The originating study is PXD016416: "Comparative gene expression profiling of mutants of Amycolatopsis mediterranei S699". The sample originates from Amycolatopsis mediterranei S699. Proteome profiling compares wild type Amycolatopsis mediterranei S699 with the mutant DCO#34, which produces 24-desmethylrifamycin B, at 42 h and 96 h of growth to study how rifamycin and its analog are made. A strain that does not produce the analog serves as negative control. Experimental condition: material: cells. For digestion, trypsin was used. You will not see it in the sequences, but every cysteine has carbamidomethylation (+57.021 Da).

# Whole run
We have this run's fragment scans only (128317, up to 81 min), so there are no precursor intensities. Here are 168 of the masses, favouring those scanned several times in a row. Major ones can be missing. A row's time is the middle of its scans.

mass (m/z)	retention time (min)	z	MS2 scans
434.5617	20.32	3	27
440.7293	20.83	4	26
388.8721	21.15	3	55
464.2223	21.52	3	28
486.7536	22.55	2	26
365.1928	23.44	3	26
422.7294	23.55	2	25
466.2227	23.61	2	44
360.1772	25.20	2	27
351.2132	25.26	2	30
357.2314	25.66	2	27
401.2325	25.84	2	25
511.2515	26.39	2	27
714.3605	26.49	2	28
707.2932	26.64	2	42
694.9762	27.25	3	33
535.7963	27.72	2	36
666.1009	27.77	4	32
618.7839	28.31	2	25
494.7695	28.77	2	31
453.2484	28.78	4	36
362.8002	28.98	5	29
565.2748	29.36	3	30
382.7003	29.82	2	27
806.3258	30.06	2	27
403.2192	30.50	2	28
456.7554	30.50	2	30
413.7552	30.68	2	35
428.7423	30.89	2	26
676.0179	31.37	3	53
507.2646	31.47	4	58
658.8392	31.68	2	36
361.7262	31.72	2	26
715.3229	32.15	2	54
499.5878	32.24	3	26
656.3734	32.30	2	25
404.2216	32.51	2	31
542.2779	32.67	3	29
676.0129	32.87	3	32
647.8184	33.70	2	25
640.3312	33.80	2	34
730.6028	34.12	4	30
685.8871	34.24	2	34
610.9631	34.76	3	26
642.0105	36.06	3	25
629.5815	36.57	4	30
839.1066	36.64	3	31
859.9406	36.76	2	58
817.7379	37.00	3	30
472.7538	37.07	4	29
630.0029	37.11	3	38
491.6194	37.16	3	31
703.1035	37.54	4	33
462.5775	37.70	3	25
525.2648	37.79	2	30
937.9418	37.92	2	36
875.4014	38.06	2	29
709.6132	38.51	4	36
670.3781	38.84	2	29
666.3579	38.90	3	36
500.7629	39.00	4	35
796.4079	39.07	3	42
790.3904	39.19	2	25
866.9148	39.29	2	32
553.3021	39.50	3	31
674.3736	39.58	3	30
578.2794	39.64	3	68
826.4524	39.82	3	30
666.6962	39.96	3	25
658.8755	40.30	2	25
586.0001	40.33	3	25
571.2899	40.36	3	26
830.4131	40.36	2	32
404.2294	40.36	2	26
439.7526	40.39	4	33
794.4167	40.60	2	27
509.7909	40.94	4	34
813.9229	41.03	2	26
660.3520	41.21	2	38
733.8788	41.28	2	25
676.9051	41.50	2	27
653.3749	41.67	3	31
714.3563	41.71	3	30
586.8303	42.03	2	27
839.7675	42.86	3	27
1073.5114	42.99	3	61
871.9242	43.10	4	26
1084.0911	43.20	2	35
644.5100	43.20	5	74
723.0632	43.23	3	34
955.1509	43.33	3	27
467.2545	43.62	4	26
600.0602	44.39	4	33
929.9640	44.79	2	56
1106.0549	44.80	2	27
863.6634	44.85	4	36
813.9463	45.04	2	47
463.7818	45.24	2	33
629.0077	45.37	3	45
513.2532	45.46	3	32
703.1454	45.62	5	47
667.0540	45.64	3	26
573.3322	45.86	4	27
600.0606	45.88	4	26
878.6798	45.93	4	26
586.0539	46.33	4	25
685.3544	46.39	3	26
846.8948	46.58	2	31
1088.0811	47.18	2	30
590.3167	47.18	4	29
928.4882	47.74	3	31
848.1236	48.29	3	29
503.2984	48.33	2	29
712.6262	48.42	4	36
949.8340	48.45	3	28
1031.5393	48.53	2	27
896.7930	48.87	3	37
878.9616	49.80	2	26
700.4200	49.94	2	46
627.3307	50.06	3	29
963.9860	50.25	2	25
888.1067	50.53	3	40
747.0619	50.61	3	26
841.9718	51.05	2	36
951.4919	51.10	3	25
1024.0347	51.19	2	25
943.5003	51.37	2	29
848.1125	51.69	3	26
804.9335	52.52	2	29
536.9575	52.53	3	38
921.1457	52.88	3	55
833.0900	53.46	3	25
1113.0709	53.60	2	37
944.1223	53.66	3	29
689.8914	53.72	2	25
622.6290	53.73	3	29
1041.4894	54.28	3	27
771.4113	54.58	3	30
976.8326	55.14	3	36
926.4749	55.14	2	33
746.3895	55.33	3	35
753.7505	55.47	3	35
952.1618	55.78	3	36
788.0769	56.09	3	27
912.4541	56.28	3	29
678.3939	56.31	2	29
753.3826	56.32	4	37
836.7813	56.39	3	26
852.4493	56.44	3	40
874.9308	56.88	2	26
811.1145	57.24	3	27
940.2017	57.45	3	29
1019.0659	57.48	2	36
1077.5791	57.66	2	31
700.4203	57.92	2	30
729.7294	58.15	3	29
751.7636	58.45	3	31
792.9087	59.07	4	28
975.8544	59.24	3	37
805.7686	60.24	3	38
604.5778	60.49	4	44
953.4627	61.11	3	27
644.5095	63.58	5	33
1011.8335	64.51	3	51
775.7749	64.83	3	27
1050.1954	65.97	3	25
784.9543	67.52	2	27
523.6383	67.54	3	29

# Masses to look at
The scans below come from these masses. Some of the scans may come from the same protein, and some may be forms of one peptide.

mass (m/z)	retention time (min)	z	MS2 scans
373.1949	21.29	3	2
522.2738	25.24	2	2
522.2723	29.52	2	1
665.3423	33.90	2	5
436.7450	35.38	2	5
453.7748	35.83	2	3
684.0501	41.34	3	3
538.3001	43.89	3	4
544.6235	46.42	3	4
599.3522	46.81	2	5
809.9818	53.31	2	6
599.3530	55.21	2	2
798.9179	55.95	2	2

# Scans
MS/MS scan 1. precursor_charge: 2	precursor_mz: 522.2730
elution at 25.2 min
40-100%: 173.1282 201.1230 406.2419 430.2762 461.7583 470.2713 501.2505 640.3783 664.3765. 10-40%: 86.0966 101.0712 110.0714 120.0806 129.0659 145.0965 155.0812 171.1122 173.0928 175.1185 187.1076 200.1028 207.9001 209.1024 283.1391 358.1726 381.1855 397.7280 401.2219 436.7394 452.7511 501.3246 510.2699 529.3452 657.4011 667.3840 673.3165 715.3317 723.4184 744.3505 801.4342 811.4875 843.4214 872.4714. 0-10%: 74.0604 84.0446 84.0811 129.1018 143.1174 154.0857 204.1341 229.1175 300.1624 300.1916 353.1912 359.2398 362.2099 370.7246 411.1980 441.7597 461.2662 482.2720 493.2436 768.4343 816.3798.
Best match: TVVAGDPAEGK (90%)
From: Ferredoxin--NAD+ reductase (RAM_02005, A0A9R0U5V2)
Peaks accounted for:
- y2+ +GK, 204.1341
- y7+, 673.3165
- y8+ +A, 744.3505
- y9+ +V, 843.4214
- b2+ +TV, 201.1230
- b3+ +V, 300.1916
- y1-H2O+, 129.1018
- y2-NH3+, 187.1076
- a1+, 74.0604
- a2+, 173.1282
- immonium E-H2O, 84.0446
- immonium K-NH3, 84.0811

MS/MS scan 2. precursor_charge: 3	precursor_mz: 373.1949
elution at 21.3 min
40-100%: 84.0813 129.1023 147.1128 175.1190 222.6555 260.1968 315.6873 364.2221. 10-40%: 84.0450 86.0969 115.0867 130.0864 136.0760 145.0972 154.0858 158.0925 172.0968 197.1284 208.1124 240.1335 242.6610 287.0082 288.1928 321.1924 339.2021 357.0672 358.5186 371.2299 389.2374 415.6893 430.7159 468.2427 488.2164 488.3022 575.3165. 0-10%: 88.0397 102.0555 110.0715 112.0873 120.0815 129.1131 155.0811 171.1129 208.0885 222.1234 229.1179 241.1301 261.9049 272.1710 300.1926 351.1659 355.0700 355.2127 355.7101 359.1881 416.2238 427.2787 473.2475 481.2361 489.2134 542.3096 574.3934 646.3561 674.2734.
Best match: TRDDADRLR (99%)
From: Ferredoxin--NAD+ reductase (RAM_02005, A0A9R0U5V2)
Peaks accounted for:
- y1+ +R, 175.1190
- y3++ +RL, 222.6555
- y5++ +AD, 315.6873
- y7++ +DD, 430.7159
- b6+, 674.2734
- b7++ +R, 415.6893
- y1-NH3+, 158.0925
- y3-NH3+, 427.2787
- y4-NH3+, 542.3096
- b2-NH3+, 241.1301
- immonium L/I, 86.0969
- immonium D, 88.0397
- immonium R-NH3, 112.0873
- immonium R, 129.1131

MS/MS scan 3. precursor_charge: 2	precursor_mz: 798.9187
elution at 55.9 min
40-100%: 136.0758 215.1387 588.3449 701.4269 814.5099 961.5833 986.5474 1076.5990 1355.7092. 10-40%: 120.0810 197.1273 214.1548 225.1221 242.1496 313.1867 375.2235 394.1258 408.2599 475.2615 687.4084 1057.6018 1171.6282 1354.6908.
Best match: ELDYDFLILATGAR (99%)
From: Ferredoxin--NAD+ reductase (RAM_02005, A0A9R0U5V2)
Peaks accounted for:
- y5+, 475.2615
- y6+ +L, 588.3449
- y7+ +I, 701.4269
- y8+ +L, 814.5099
- y9+ +F, 961.5833
- y10+ +D, 1076.5990
- y12+ +DY, 1354.6908
- b2-H2O+, 225.1221
- a2+, 215.1387
- int. DYD, 394.1258
- immonium F, 120.0810
- immonium Y, 136.0758
Further peaks fit a co-eluting peptide: QIAINAGLEGGVVVEK (2+, m/z 798.95): b2+ 242.1496, b3+ 313.1867, y3+ 375.2235, y10+ 986.5474, y12+ 1171.6282

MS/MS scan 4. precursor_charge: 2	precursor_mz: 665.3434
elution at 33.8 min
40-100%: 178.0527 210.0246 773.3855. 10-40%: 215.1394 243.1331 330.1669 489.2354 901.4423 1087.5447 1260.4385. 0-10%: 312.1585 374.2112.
Best match: LESVQNAVDQAR (99%)
From: Ferredoxin--NAD+ reductase (RAM_02005, A0A9R0U5V2)
Peaks accounted for:
- y3+ +QAR, 374.2112
- y4+ +D, 489.2354
- y7+ +NAV, 773.3855
- y8+ +Q, 901.4423
- y10+ +SV, 1087.5447
- b2+ +LE, 243.1331
- b3+ +S, 330.1669
- b3-H2O+, 312.1585
- a2+, 215.1394

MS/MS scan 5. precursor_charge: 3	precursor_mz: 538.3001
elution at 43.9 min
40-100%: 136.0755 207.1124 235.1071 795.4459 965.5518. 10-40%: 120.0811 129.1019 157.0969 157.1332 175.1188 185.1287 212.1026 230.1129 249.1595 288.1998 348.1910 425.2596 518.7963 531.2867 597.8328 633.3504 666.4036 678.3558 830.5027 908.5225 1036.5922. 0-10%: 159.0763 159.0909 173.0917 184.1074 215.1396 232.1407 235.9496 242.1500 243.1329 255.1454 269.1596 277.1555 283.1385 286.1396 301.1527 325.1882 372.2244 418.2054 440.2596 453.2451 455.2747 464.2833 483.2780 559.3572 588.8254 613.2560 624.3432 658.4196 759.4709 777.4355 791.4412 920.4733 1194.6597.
Best match: AYLAGTAGLEQLHLR (99%)
From: Ferredoxin--NAD+ reductase (RAM_02005, A0A9R0U5V2)
Peaks accounted for:
- y1+ +R, 175.1188
- y2+ +L, 288.1998
- y3+ +H, 425.2596
- y5+ +QL, 666.4036
- y6+ +E, 795.4459
- y7+ +L, 908.5225
- y8+ +G, 965.5518
- y8++, 483.2780
- y9+ +A, 1036.5922
- y9++, 518.7963
- y11+ +GT, 1194.6597
- y11++, 597.8328
- y12++ +A, 633.3504
- b2+ +AY, 235.1071
- b3+ +L, 348.1910
- y5-NH3++, 325.1882
- y6-H2O+, 777.4355
- y11-H2O++, 588.8254
- y12-H2O++, 624.3432
- a2+, 207.1124
- int. LA-CO, 157.1332
- int. GT, 159.0763
- int. TA, 173.0917
- int. LA, 185.1287
- int. AGT-H2O, 212.1026
- int. LE-CO, 215.1396
- int. AGT, 230.1129
- int. QL, 242.1500
- int. LE, 243.1329
- int. YL-CO, 249.1595
- int. YL, 277.1555
- int. AGTA, 301.1527
- immonium Y, 136.0755
Further peaks fit a co-eluting peptide: GVEIFLADGR (2+, m/z 538.79): b2+ 157.0969, y2+ 232.1407, b3+ 286.1396, y4+ 418.2054, y5+ 531.2867, y6+ 678.3558, y7+ 791.4412

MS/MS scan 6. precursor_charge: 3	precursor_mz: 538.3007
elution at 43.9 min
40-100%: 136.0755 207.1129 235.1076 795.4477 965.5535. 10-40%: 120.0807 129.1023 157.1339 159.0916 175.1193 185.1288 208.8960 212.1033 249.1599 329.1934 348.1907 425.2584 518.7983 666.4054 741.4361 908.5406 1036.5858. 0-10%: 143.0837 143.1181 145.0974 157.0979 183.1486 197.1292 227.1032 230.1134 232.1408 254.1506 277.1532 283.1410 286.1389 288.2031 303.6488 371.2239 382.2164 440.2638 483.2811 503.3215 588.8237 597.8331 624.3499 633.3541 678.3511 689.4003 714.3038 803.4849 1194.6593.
Same precursor as scan 5 and at about the same time. The peaks in common include scan 5's y6+, y8+, y8++, y9+, y9++, y11+, y11++ and y12++.
Best match: AYLAGTAGLEQLHLR (99%)
From: Ferredoxin--NAD+ reductase (RAM_02005, A0A9R0U5V2)
Peaks accounted for:
- y1+ +R, 175.1193
- y2+ +L, 288.2031
- y3+ +H, 425.2584
- y5+ +QL, 666.4054
- y6+ +E, 795.4477
- y8+ +GL, 965.5535
- y8++, 483.2811
- y9+ +A, 1036.5858
- y9++, 518.7983
- y11+ +GT, 1194.6593
- y11++, 597.8331
- y12++ +A, 633.3541
- b2+ +AY, 235.1076
- b3+ +L, 348.1907
- y11-H2O++, 588.8237
- y12-H2O++, 624.3499
- a2+, 207.1129
- int. LA-CO, 157.1339
- int. LA, 185.1288
- int. AGT-H2O, 212.1033
- int. AGT, 230.1134
- int. YL-CO, 249.1599
- int. YL, 277.1532
- immonium Y, 136.0755

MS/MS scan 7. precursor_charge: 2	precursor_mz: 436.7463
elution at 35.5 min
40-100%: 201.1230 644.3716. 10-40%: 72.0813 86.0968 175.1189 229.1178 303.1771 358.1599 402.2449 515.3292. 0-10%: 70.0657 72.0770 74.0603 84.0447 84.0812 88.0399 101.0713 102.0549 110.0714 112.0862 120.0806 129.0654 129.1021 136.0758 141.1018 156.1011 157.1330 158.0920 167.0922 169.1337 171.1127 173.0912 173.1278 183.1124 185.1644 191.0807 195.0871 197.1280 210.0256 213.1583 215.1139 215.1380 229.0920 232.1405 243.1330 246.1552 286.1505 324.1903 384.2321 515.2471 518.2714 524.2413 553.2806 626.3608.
Best match: DIELVAGR (85%); alternatively IDEIVAGR (10%)
More than one peptide fits the precursor and some of the fragments.
From: Ferredoxin--NAD+ reductase (RAM_02005, A0A9R0U5V2)
Peaks accounted for (first sequence):
- y1+ +R, 175.1189
- y2+ +G, 232.1405
- y3+ +A, 303.1771
- y4+ +V, 402.2449
- y5+ +L, 515.3292
- y6+ +E, 644.3716
- b2+ +DI, 229.1178
- b3+ +E, 358.1599
- y1-NH3+, 158.0920
- y2-NH3+, 215.1139
- y3-NH3+, 286.1505
- y4-H2O+, 384.2321
- y6-H2O+, 626.3608
- a1+, 88.0399
- a2+, 201.1230
- int. AG-CO, 101.0713
- int. AG, 129.0654
- int. VA, 171.1127
- int. LV-CO, 185.1644
- int. LV, 213.1583
- int. IE-CO, 215.1380
- int. IE, 243.1330
- immonium V, 72.0813
- immonium E-H2O, 84.0447
- immonium L/I, 86.0968
- immonium E, 102.0549
- immonium R-NH3, 112.0862

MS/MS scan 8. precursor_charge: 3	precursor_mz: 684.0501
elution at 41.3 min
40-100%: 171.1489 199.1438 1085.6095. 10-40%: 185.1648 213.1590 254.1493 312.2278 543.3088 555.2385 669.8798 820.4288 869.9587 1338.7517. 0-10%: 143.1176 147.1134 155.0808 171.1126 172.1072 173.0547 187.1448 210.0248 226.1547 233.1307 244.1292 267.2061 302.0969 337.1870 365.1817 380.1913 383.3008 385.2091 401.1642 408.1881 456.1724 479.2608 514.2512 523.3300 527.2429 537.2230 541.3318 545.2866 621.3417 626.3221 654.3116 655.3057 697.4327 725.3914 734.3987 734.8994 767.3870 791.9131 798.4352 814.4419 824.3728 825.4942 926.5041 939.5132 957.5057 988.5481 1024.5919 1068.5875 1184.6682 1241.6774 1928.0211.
Best match: VVLVGDEPGVPYQRPPLSK (99%)
From: Ferredoxin--NAD+ reductase (RAM_02005, A0A9R0U5V2)
Peaks accounted for:
- y1+ +K, 147.1134
- y5+, 541.3318
- y6+ +R, 697.4327
- y7+ +Q, 825.4942
- y8+ +Y, 988.5481
- y9+ +P, 1085.6095
- y9++, 543.3088
- y10+ +V, 1184.6682
- y12+ +PG, 1338.7517
- y12++, 669.8798
- y13++ +E, 734.3987
- y14++ +D, 791.9131
- y15++ +G, 820.4288
- y16++ +V, 869.9587
- y17++ +L, 926.5041
- b2+ +VV, 199.1438
- b3+ +L, 312.2278
- y5-H2O+, 523.3300
- y9-NH3+, 1068.5875
- y13-H2O++, 725.3914
- a2+, 171.1489
- int. PG, 155.0808
- int. GD, 173.0547
- int. VL-CO, 185.1648
- int. VL, 213.1590
- int. PGV, 254.1493
- int. GDE, 302.0969
- int. LVGD, 385.2091
- int. VGDE, 401.1642
- int. PYQR, 545.2866
- y13++ iso1, 734.8994

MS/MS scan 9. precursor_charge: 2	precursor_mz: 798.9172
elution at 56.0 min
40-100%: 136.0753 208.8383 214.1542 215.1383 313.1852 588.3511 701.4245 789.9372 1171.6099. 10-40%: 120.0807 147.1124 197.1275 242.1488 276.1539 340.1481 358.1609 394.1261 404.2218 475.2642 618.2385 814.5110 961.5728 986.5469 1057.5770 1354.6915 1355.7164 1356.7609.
The same precursor as scan 3 and at about the same time. Shared peaks include that scan's y5+, y6+, y7+, y8+, y9+ and y12+.
Best match: ELDYDFLILATGAR (99%)
From: Ferredoxin--NAD+ reductase (RAM_02005, A0A9R0U5V2)
Peaks accounted for:
- y4+, 404.2218
- y5+ +A, 475.2642
- y6+ +L, 588.3511
- y7+ +I, 701.4245
- y8+ +L, 814.5110
- y9+ +F, 961.5728
- y12+ +DYD, 1354.6915
- b3+ +ELD, 358.1609
- b3-H2O+, 340.1481
- b5-H2O+, 618.2385
- a2+, 215.1383
- immonium F, 120.0807
- immonium Y, 136.0753

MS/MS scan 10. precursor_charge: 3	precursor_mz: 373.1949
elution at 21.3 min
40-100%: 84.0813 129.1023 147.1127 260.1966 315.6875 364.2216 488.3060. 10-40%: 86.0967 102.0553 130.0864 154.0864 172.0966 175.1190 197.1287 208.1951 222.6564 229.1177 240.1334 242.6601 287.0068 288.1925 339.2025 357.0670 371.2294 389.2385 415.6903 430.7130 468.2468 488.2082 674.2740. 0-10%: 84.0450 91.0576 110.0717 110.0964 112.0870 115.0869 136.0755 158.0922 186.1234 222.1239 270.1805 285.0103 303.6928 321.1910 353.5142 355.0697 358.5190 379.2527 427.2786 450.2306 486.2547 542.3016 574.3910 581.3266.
The same precursor as scan 2 and at about the same time. The peaks in common include that scan's b6+, b7++, y1+, y3++, y5++ and y7++.
Best match: TRDDADRLR (99%)
From: Ferredoxin--NAD+ reductase (RAM_02005, A0A9R0U5V2)
Peaks accounted for:
- y1+ +R, 175.1190
- y3++ +RL, 222.6564
- y5++ +AD, 315.6875
- y7++ +DD, 430.7130
- b4+, 488.2082
- b6+ +AD, 674.2740
- b7++ +R, 415.6903
- y1-NH3+, 158.0922
- y3-NH3+, 427.2786
- y4-NH3+, 542.3016
- immonium L/I, 86.0967
- immonium R-NH3, 112.0870

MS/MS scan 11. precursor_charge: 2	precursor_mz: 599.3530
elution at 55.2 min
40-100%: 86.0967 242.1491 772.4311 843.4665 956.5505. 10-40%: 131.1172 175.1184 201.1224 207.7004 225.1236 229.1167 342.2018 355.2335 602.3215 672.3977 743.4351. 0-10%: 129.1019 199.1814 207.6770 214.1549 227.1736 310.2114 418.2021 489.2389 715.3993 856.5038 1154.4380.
Best match: LQIAGILAGADR (99%)
From: Ferredoxin--NAD+ reductase (RAM_02005, A0A9R0U5V2)
Peaks accounted for:
- y1+ +R, 175.1184
- y4+ +GAD, 418.2021
- y5+ +A, 489.2389
- y6+ +L, 602.3215
- y7+ +I, 715.3993
- y8+ +G, 772.4311
- y9+ +A, 843.4665
- y10+ +I, 956.5505
- b2+ +LQ, 242.1491
- b3+ +I, 355.2335
- b2-NH3+, 225.1236
- a2+, 214.1549
- int. IL-CO, 199.1814
- int. IL, 227.1736
- immonium L/I, 86.0967

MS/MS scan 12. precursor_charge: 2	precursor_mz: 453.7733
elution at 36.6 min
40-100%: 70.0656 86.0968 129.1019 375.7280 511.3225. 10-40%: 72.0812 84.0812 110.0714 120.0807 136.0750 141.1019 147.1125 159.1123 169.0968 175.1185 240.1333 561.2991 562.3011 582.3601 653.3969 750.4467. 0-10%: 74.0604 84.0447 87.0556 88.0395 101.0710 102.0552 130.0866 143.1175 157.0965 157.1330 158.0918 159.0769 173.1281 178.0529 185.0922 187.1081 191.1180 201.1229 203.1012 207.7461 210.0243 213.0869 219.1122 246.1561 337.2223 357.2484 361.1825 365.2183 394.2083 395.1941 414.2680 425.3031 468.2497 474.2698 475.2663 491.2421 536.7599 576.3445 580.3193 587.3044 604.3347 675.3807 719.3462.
Best match: no peptide assigned

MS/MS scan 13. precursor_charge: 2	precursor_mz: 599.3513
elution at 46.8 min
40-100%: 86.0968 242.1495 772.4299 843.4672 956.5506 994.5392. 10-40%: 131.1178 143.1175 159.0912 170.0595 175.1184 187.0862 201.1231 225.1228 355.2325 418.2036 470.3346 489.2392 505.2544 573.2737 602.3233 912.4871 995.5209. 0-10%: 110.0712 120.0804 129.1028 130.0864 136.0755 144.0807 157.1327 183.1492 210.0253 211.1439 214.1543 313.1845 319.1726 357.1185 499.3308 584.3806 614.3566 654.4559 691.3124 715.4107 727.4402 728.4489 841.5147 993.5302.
The same precursor as scan 11, but 8 min earlier. Shared peaks include that scan's y1+, y4+, y5+, y6+, y7+, y8+, y9+ and y10+.
Best match: LQIAGILAGADR (99%)
From: Ferredoxin--NAD+ reductase (RAM_02005, A0A9R0U5V2)
Peaks accounted for:
- y1+ +R, 175.1184
- y4+ +GAD, 418.2036
- y5+ +A, 489.2392
- y6+ +L, 602.3233
- y7+ +I, 715.4107
- y8+ +G, 772.4299
- y9+ +A, 843.4672
- y10+ +I, 956.5506
- b2+ +LQ, 242.1495
- b3+ +I, 355.2325
- b2-NH3+, 225.1228
- a2+, 214.1543
- int. QIA, 313.1845
- immonium L/I, 86.0968

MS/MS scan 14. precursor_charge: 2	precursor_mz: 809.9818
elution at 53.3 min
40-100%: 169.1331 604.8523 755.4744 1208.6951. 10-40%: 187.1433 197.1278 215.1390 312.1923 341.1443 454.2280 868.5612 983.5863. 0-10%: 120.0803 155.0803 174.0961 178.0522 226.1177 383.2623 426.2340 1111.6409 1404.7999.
Best match: TLPVPGADLPGVLTLR (90%)
From: Ferredoxin--NAD+ reductase (RAM_02005, A0A9R0U5V2)
Peaks accounted for:
- y7+, 755.4744
- y8+ +L, 868.5612
- y9+ +D, 983.5863
- y11+ +GA, 1111.6409
- y12+ +P, 1208.6951
- y12++, 604.8523
- b2+ +TL, 215.1390
- b3+ +P, 312.1923
- b2-H2O+, 197.1278
- a2+, 187.1433
- int. PG, 155.0803
- int. PGA, 226.1177
- int. PGAD, 341.1443
- int. PGADL, 454.2280

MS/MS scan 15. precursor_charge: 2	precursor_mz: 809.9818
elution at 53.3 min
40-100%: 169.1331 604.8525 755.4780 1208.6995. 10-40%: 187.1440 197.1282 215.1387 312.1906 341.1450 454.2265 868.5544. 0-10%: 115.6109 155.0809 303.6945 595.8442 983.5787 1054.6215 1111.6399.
Same precursor as scan 14 and at about the same time. Shared peaks include scan 14's b2+, b3+, y7+, y8+, y9+, y11+, y12+ and y12++.
Best match: TLPVPGADLPGVLTLR (99%)
From: Ferredoxin--NAD+ reductase (RAM_02005, A0A9R0U5V2)
Peaks accounted for:
- y7+, 755.4780
- y8+ +L, 868.5544
- y9+ +D, 983.5787
- y10+ +A, 1054.6215
- y11+ +G, 1111.6399
- y12+ +P, 1208.6995
- y12++, 604.8525
- b2+ +TL, 215.1387
- b3+ +P, 312.1906
- y12-H2O++, 595.8442
- b2-H2O+, 197.1282
- a2+, 187.1440
- int. PG, 155.0809
- int. PGAD, 341.1450
- int. PGADL, 454.2265

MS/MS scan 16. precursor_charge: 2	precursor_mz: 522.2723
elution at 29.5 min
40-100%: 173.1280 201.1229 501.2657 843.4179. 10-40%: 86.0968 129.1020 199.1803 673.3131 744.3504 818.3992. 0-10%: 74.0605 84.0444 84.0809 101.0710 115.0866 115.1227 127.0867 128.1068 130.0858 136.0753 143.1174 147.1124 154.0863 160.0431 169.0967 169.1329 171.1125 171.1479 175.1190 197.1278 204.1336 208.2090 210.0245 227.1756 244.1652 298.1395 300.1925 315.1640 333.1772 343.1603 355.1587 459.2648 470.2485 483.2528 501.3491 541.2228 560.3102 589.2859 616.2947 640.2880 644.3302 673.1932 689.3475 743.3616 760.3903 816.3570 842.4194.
Same precursor as scan 1, but 4 min later. Shared peaks include scan 1's b2+, b3+, y2+, y7+, y8+ and y9+.
Best match: TVVAGDPAEGK (99%)
From: Ferredoxin--NAD+ reductase (RAM_02005, A0A9R0U5V2)
Peaks accounted for:
- y1+ +K, 147.1124
- y2+ +G, 204.1336
- y3+ +E, 333.1772
- y5+ +PA, 501.2657
- y6+ +D, 616.2947
- y7+ +G, 673.3131
- y8+ +A, 744.3504
- y9+ +V, 843.4179
- b2+ +TV, 201.1229
- b3+ +V, 300.1925
- y1-H2O+, 129.1020
- y1-NH3+, 130.0858
- y3-H2O+, 315.1640
- y5-H2O+, 483.2528
- a1+, 74.0605
- a2+, 173.1280
- int. VA-CO, 143.1174
- int. PA, 169.0967
- int. VA, 171.1125
- int. PAE, 298.1395
- int. VAGD, 343.1603
- int. PAEG, 355.1587
- immonium E-H2O, 84.0444
- immonium K-NH3, 84.0809

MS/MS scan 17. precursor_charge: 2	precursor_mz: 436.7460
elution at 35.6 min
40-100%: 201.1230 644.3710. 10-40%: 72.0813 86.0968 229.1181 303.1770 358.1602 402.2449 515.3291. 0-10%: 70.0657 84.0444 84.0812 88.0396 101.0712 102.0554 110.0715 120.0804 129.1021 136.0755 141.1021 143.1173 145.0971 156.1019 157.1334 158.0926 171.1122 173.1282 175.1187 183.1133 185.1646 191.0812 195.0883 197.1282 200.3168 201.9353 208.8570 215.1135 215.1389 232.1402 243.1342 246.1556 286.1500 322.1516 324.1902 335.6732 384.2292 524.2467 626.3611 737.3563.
Same precursor as scan 7 and at about the same time. The peaks in common include that scan's b2+, b3+, y1+, y2+, y3+, y4+, y5+ and y6+.
Best match: DIELVAGR (85%); alternatively IDEIVAGR (10%)
More than one peptide fits the precursor and some of the fragments.
From: Ferredoxin--NAD+ reductase (RAM_02005, A0A9R0U5V2)
Peaks accounted for (first sequence):
- y1+ +R, 175.1187
- y2+ +G, 232.1402
- y3+ +A, 303.1770
- y4+ +V, 402.2449
- y5+ +L, 515.3291
- y6+ +E, 644.3710
- b2+ +DI, 229.1181
- b3+ +E, 358.1602
- y1-NH3+, 158.0926
- y2-NH3+, 215.1135
- y3-NH3+, 286.1500
- y6-H2O+, 626.3611
- a1+, 88.0396
- a2+, 201.1230
- int. VA-CO, 143.1173
- int. VA, 171.1122
- int. IE-CO, 215.1389
- int. IE, 243.1342
- immonium V, 72.0813
- immonium E-H2O, 84.0444
- immonium L/I, 86.0968
- immonium E, 102.0554

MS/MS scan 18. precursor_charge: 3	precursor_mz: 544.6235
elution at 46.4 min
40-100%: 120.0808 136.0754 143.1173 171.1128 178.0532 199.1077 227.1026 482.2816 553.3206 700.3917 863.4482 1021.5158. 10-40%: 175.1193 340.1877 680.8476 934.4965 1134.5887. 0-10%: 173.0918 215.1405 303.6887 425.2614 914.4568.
Best match: VATPEISAYFAGLHR (99%)
From: Ferredoxin--NAD+ reductase (RAM_02005, A0A9R0U5V2)
Peaks accounted for:
- y1+ +R, 175.1193
- y3+ +LH, 425.2614
- y4+ +G, 482.2816
- y5+ +A, 553.3206
- y6+ +F, 700.3917
- y7+ +Y, 863.4482
- y8+ +A, 934.4965
- y9+ +S, 1021.5158
- y10+ +I, 1134.5887
- y12++ +PE, 680.8476
- b2+ +VA, 171.1128
- b9-H2O+, 914.4568
- a2+, 143.1173
- int. AT, 173.0918
- int. TP, 199.1077
- int. PE, 227.1026
- int. PEI, 340.1877
- immonium F, 120.0808
- immonium Y, 136.0754

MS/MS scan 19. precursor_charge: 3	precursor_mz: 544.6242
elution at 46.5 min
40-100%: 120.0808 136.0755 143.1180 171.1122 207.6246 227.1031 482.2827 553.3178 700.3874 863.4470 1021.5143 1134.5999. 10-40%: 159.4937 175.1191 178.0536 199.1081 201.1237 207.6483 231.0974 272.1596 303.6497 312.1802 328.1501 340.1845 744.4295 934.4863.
The same precursor as scan 18 and at about the same time. Shared peaks include that scan's y1+, y4+, y5+, y6+, y7+, y8+, y9+ and y10+.
Best match: VATPEISAYFAGLHR (99%)
From: Ferredoxin--NAD+ reductase (RAM_02005, A0A9R0U5V2)
Peaks accounted for:
- y1+ +R, 175.1191
- y2+ +H, 312.1802
- y4+ +GL, 482.2827
- y5+ +A, 553.3178
- y6+ +F, 700.3874
- y7+ +Y, 863.4470
- y8+ +A, 934.4863
- y9+ +S, 1021.5143
- y10+ +I, 1134.5999
- b2+ +VA, 171.1122
- b3+ +T, 272.1596
- a2+, 143.1180
- int. TP, 199.1081
- int. IS, 201.1237
- int. PE, 227.1031
- int. TPE, 328.1501
- int. PEI, 340.1845
- immonium F, 120.0808
- immonium Y, 136.0755

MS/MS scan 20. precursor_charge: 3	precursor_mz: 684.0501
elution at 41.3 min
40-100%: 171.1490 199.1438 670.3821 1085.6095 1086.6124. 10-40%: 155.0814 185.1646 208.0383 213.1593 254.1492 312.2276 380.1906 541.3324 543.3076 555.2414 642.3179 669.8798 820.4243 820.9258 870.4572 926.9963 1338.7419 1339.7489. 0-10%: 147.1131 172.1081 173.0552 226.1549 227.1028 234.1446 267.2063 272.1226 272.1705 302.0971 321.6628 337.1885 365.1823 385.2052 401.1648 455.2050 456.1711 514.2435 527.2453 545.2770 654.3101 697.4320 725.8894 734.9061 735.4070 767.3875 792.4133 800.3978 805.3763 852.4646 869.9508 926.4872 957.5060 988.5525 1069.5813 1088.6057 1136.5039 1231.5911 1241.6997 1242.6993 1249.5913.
The same precursor as scan 8 and at about the same time. Recurring here: scan 8's y6+, y8+, y9+, y9++, y12+, y12++, y15++ and y16++.
Best match: VVLVGDEPGVPYQRPPLSK (99%)
From: Ferredoxin--NAD+ reductase (RAM_02005, A0A9R0U5V2)
Peaks accounted for:
- y1+ +K, 147.1131
- y2+ +S, 234.1446
- y5+ +PPL, 541.3324
- y6+ +R, 697.4320
- y8+ +YQ, 988.5525
- y9+ +P, 1085.6095
- y9++, 543.3076
- y11+ +GV, 1241.6997
- y12+ +P, 1338.7419
- y12++, 669.8798
- y15++ +GDE, 820.4243
- y16++ +V, 869.9508
- b2+ +VV, 199.1438
- b3+ +L, 312.2276
- b16++, 852.4646
- y13-NH3++, 725.8894
- a2+, 171.1490
- int. PG, 155.0814
- int. GD, 173.0552
- int. VL-CO, 185.1646
- int. VL, 213.1593
- int. EP, 227.1028
- int. PGV, 254.1492
- int. VGD, 272.1226
- int. GDE, 302.0971
- int. LVGD, 385.2052
- int. VGDE, 401.1648
- y12++ iso1, 670.3821
- y9+ iso1, 1086.6124
- y11+ iso1, 1242.6993
- y12+ iso1, 1339.7489

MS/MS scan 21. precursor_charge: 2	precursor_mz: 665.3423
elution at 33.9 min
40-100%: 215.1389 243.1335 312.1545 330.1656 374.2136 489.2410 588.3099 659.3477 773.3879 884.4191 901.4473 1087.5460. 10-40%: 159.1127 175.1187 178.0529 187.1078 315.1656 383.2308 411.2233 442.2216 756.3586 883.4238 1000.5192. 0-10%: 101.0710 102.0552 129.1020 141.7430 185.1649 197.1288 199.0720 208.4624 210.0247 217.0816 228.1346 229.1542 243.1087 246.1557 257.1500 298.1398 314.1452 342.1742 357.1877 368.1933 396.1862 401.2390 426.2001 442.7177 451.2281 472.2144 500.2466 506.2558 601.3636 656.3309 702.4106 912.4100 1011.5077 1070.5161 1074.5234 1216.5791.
Same precursor as scan 4 and at about the same time. Shared peaks include that scan's b2+, b3+, y3+, y4+, y7+, y8+ and y10+.
Best match: LESVQNAVDQAR (99%)
From: Ferredoxin--NAD+ reductase (RAM_02005, A0A9R0U5V2)
Peaks accounted for:
- y1+ +R, 175.1187
- y2+ +A, 246.1557
- y3+ +Q, 374.2136
- y4+ +D, 489.2410
- y5+ +V, 588.3099
- y6+ +A, 659.3477
- y7+ +N, 773.3879
- y8+ +Q, 901.4473
- y8++, 451.2281
- y9+ +V, 1000.5192
- y10+ +S, 1087.5460
- y11+ +E, 1216.5791
- b2+ +LE, 243.1335
- b3+ +S, 330.1656
- y3-NH3+, 357.1877
- y4-NH3+, 472.2144
- y7-NH3+, 756.3586
- y8-NH3+, 884.4191
- y8-H2O++, 442.2216
- y8-NH3++, 442.7177
- y10-NH3+, 1070.5161
- b3-H2O+, 312.1545
- b4-H2O+, 411.2233
- a2+, 215.1389
- p-H2O++, 656.3309
- int. SV-CO, 159.1127
- int. SV, 187.1078
- int. ES-H2O, 199.0720
- int. ES, 217.0816
- int. VQ, 228.1346
- int. QN, 243.1087
- int. QNA, 314.1452
- int. SVQ, 315.1656
- int. VQN, 342.1742
- immonium Q, 101.0710
- immonium E, 102.0552

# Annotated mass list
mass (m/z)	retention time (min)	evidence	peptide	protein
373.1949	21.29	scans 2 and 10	TRDDADRLR	Ferredoxin--NAD+ reductase (A0A9R0U5V2)
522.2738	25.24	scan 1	TVVAGDPAEGK	Ferredoxin--NAD+ reductase (A0A9R0U5V2)
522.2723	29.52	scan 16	TVVAGDPAEGK	Ferredoxin--NAD+ reductase (A0A9R0U5V2)
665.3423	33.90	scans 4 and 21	LESVQNAVDQAR	Ferredoxin--NAD+ reductase (A0A9R0U5V2)
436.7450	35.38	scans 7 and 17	DIELVAGR	Ferredoxin--NAD+ reductase (A0A9R0U5V2)
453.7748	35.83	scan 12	not assigned	-
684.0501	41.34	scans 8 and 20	VVLVGDEPGVPYQRPPLSK	Ferredoxin--NAD+ reductase (A0A9R0U5V2)
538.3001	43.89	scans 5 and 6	AYLAGTAGLEQLHLR	Ferredoxin--NAD+ reductase (A0A9R0U5V2)
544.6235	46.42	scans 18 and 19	VATPEISAYFAGLHR	Ferredoxin--NAD+ reductase (A0A9R0U5V2)
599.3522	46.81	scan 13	LQIAGILAGADR	Ferredoxin--NAD+ reductase (A0A9R0U5V2)
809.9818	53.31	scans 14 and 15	TLPVPGADLPGVLTLR	Ferredoxin--NAD+ reductase (A0A9R0U5V2)
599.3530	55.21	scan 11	LQIAGILAGADR	Ferredoxin--NAD+ reductase (A0A9R0U5V2)
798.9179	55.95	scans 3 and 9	ELDYDFLILATGAR	Ferredoxin--NAD+ reductase (A0A9R0U5V2)

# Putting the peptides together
- Scans 1, 2, 3, 4, 5, 6, 7, 8, 9, 10, 11, 13, 14, 15, 16, 17, 18, 19, 20 and 21: 10 peptides of Ferredoxin--NAD+ reductase (RAM_02005, A0A9R0U5V2). These scans cover residues 29-62, 71-78, 96-109, 112-136, 178-192, 286-297 and 325-347 of its 404 residues.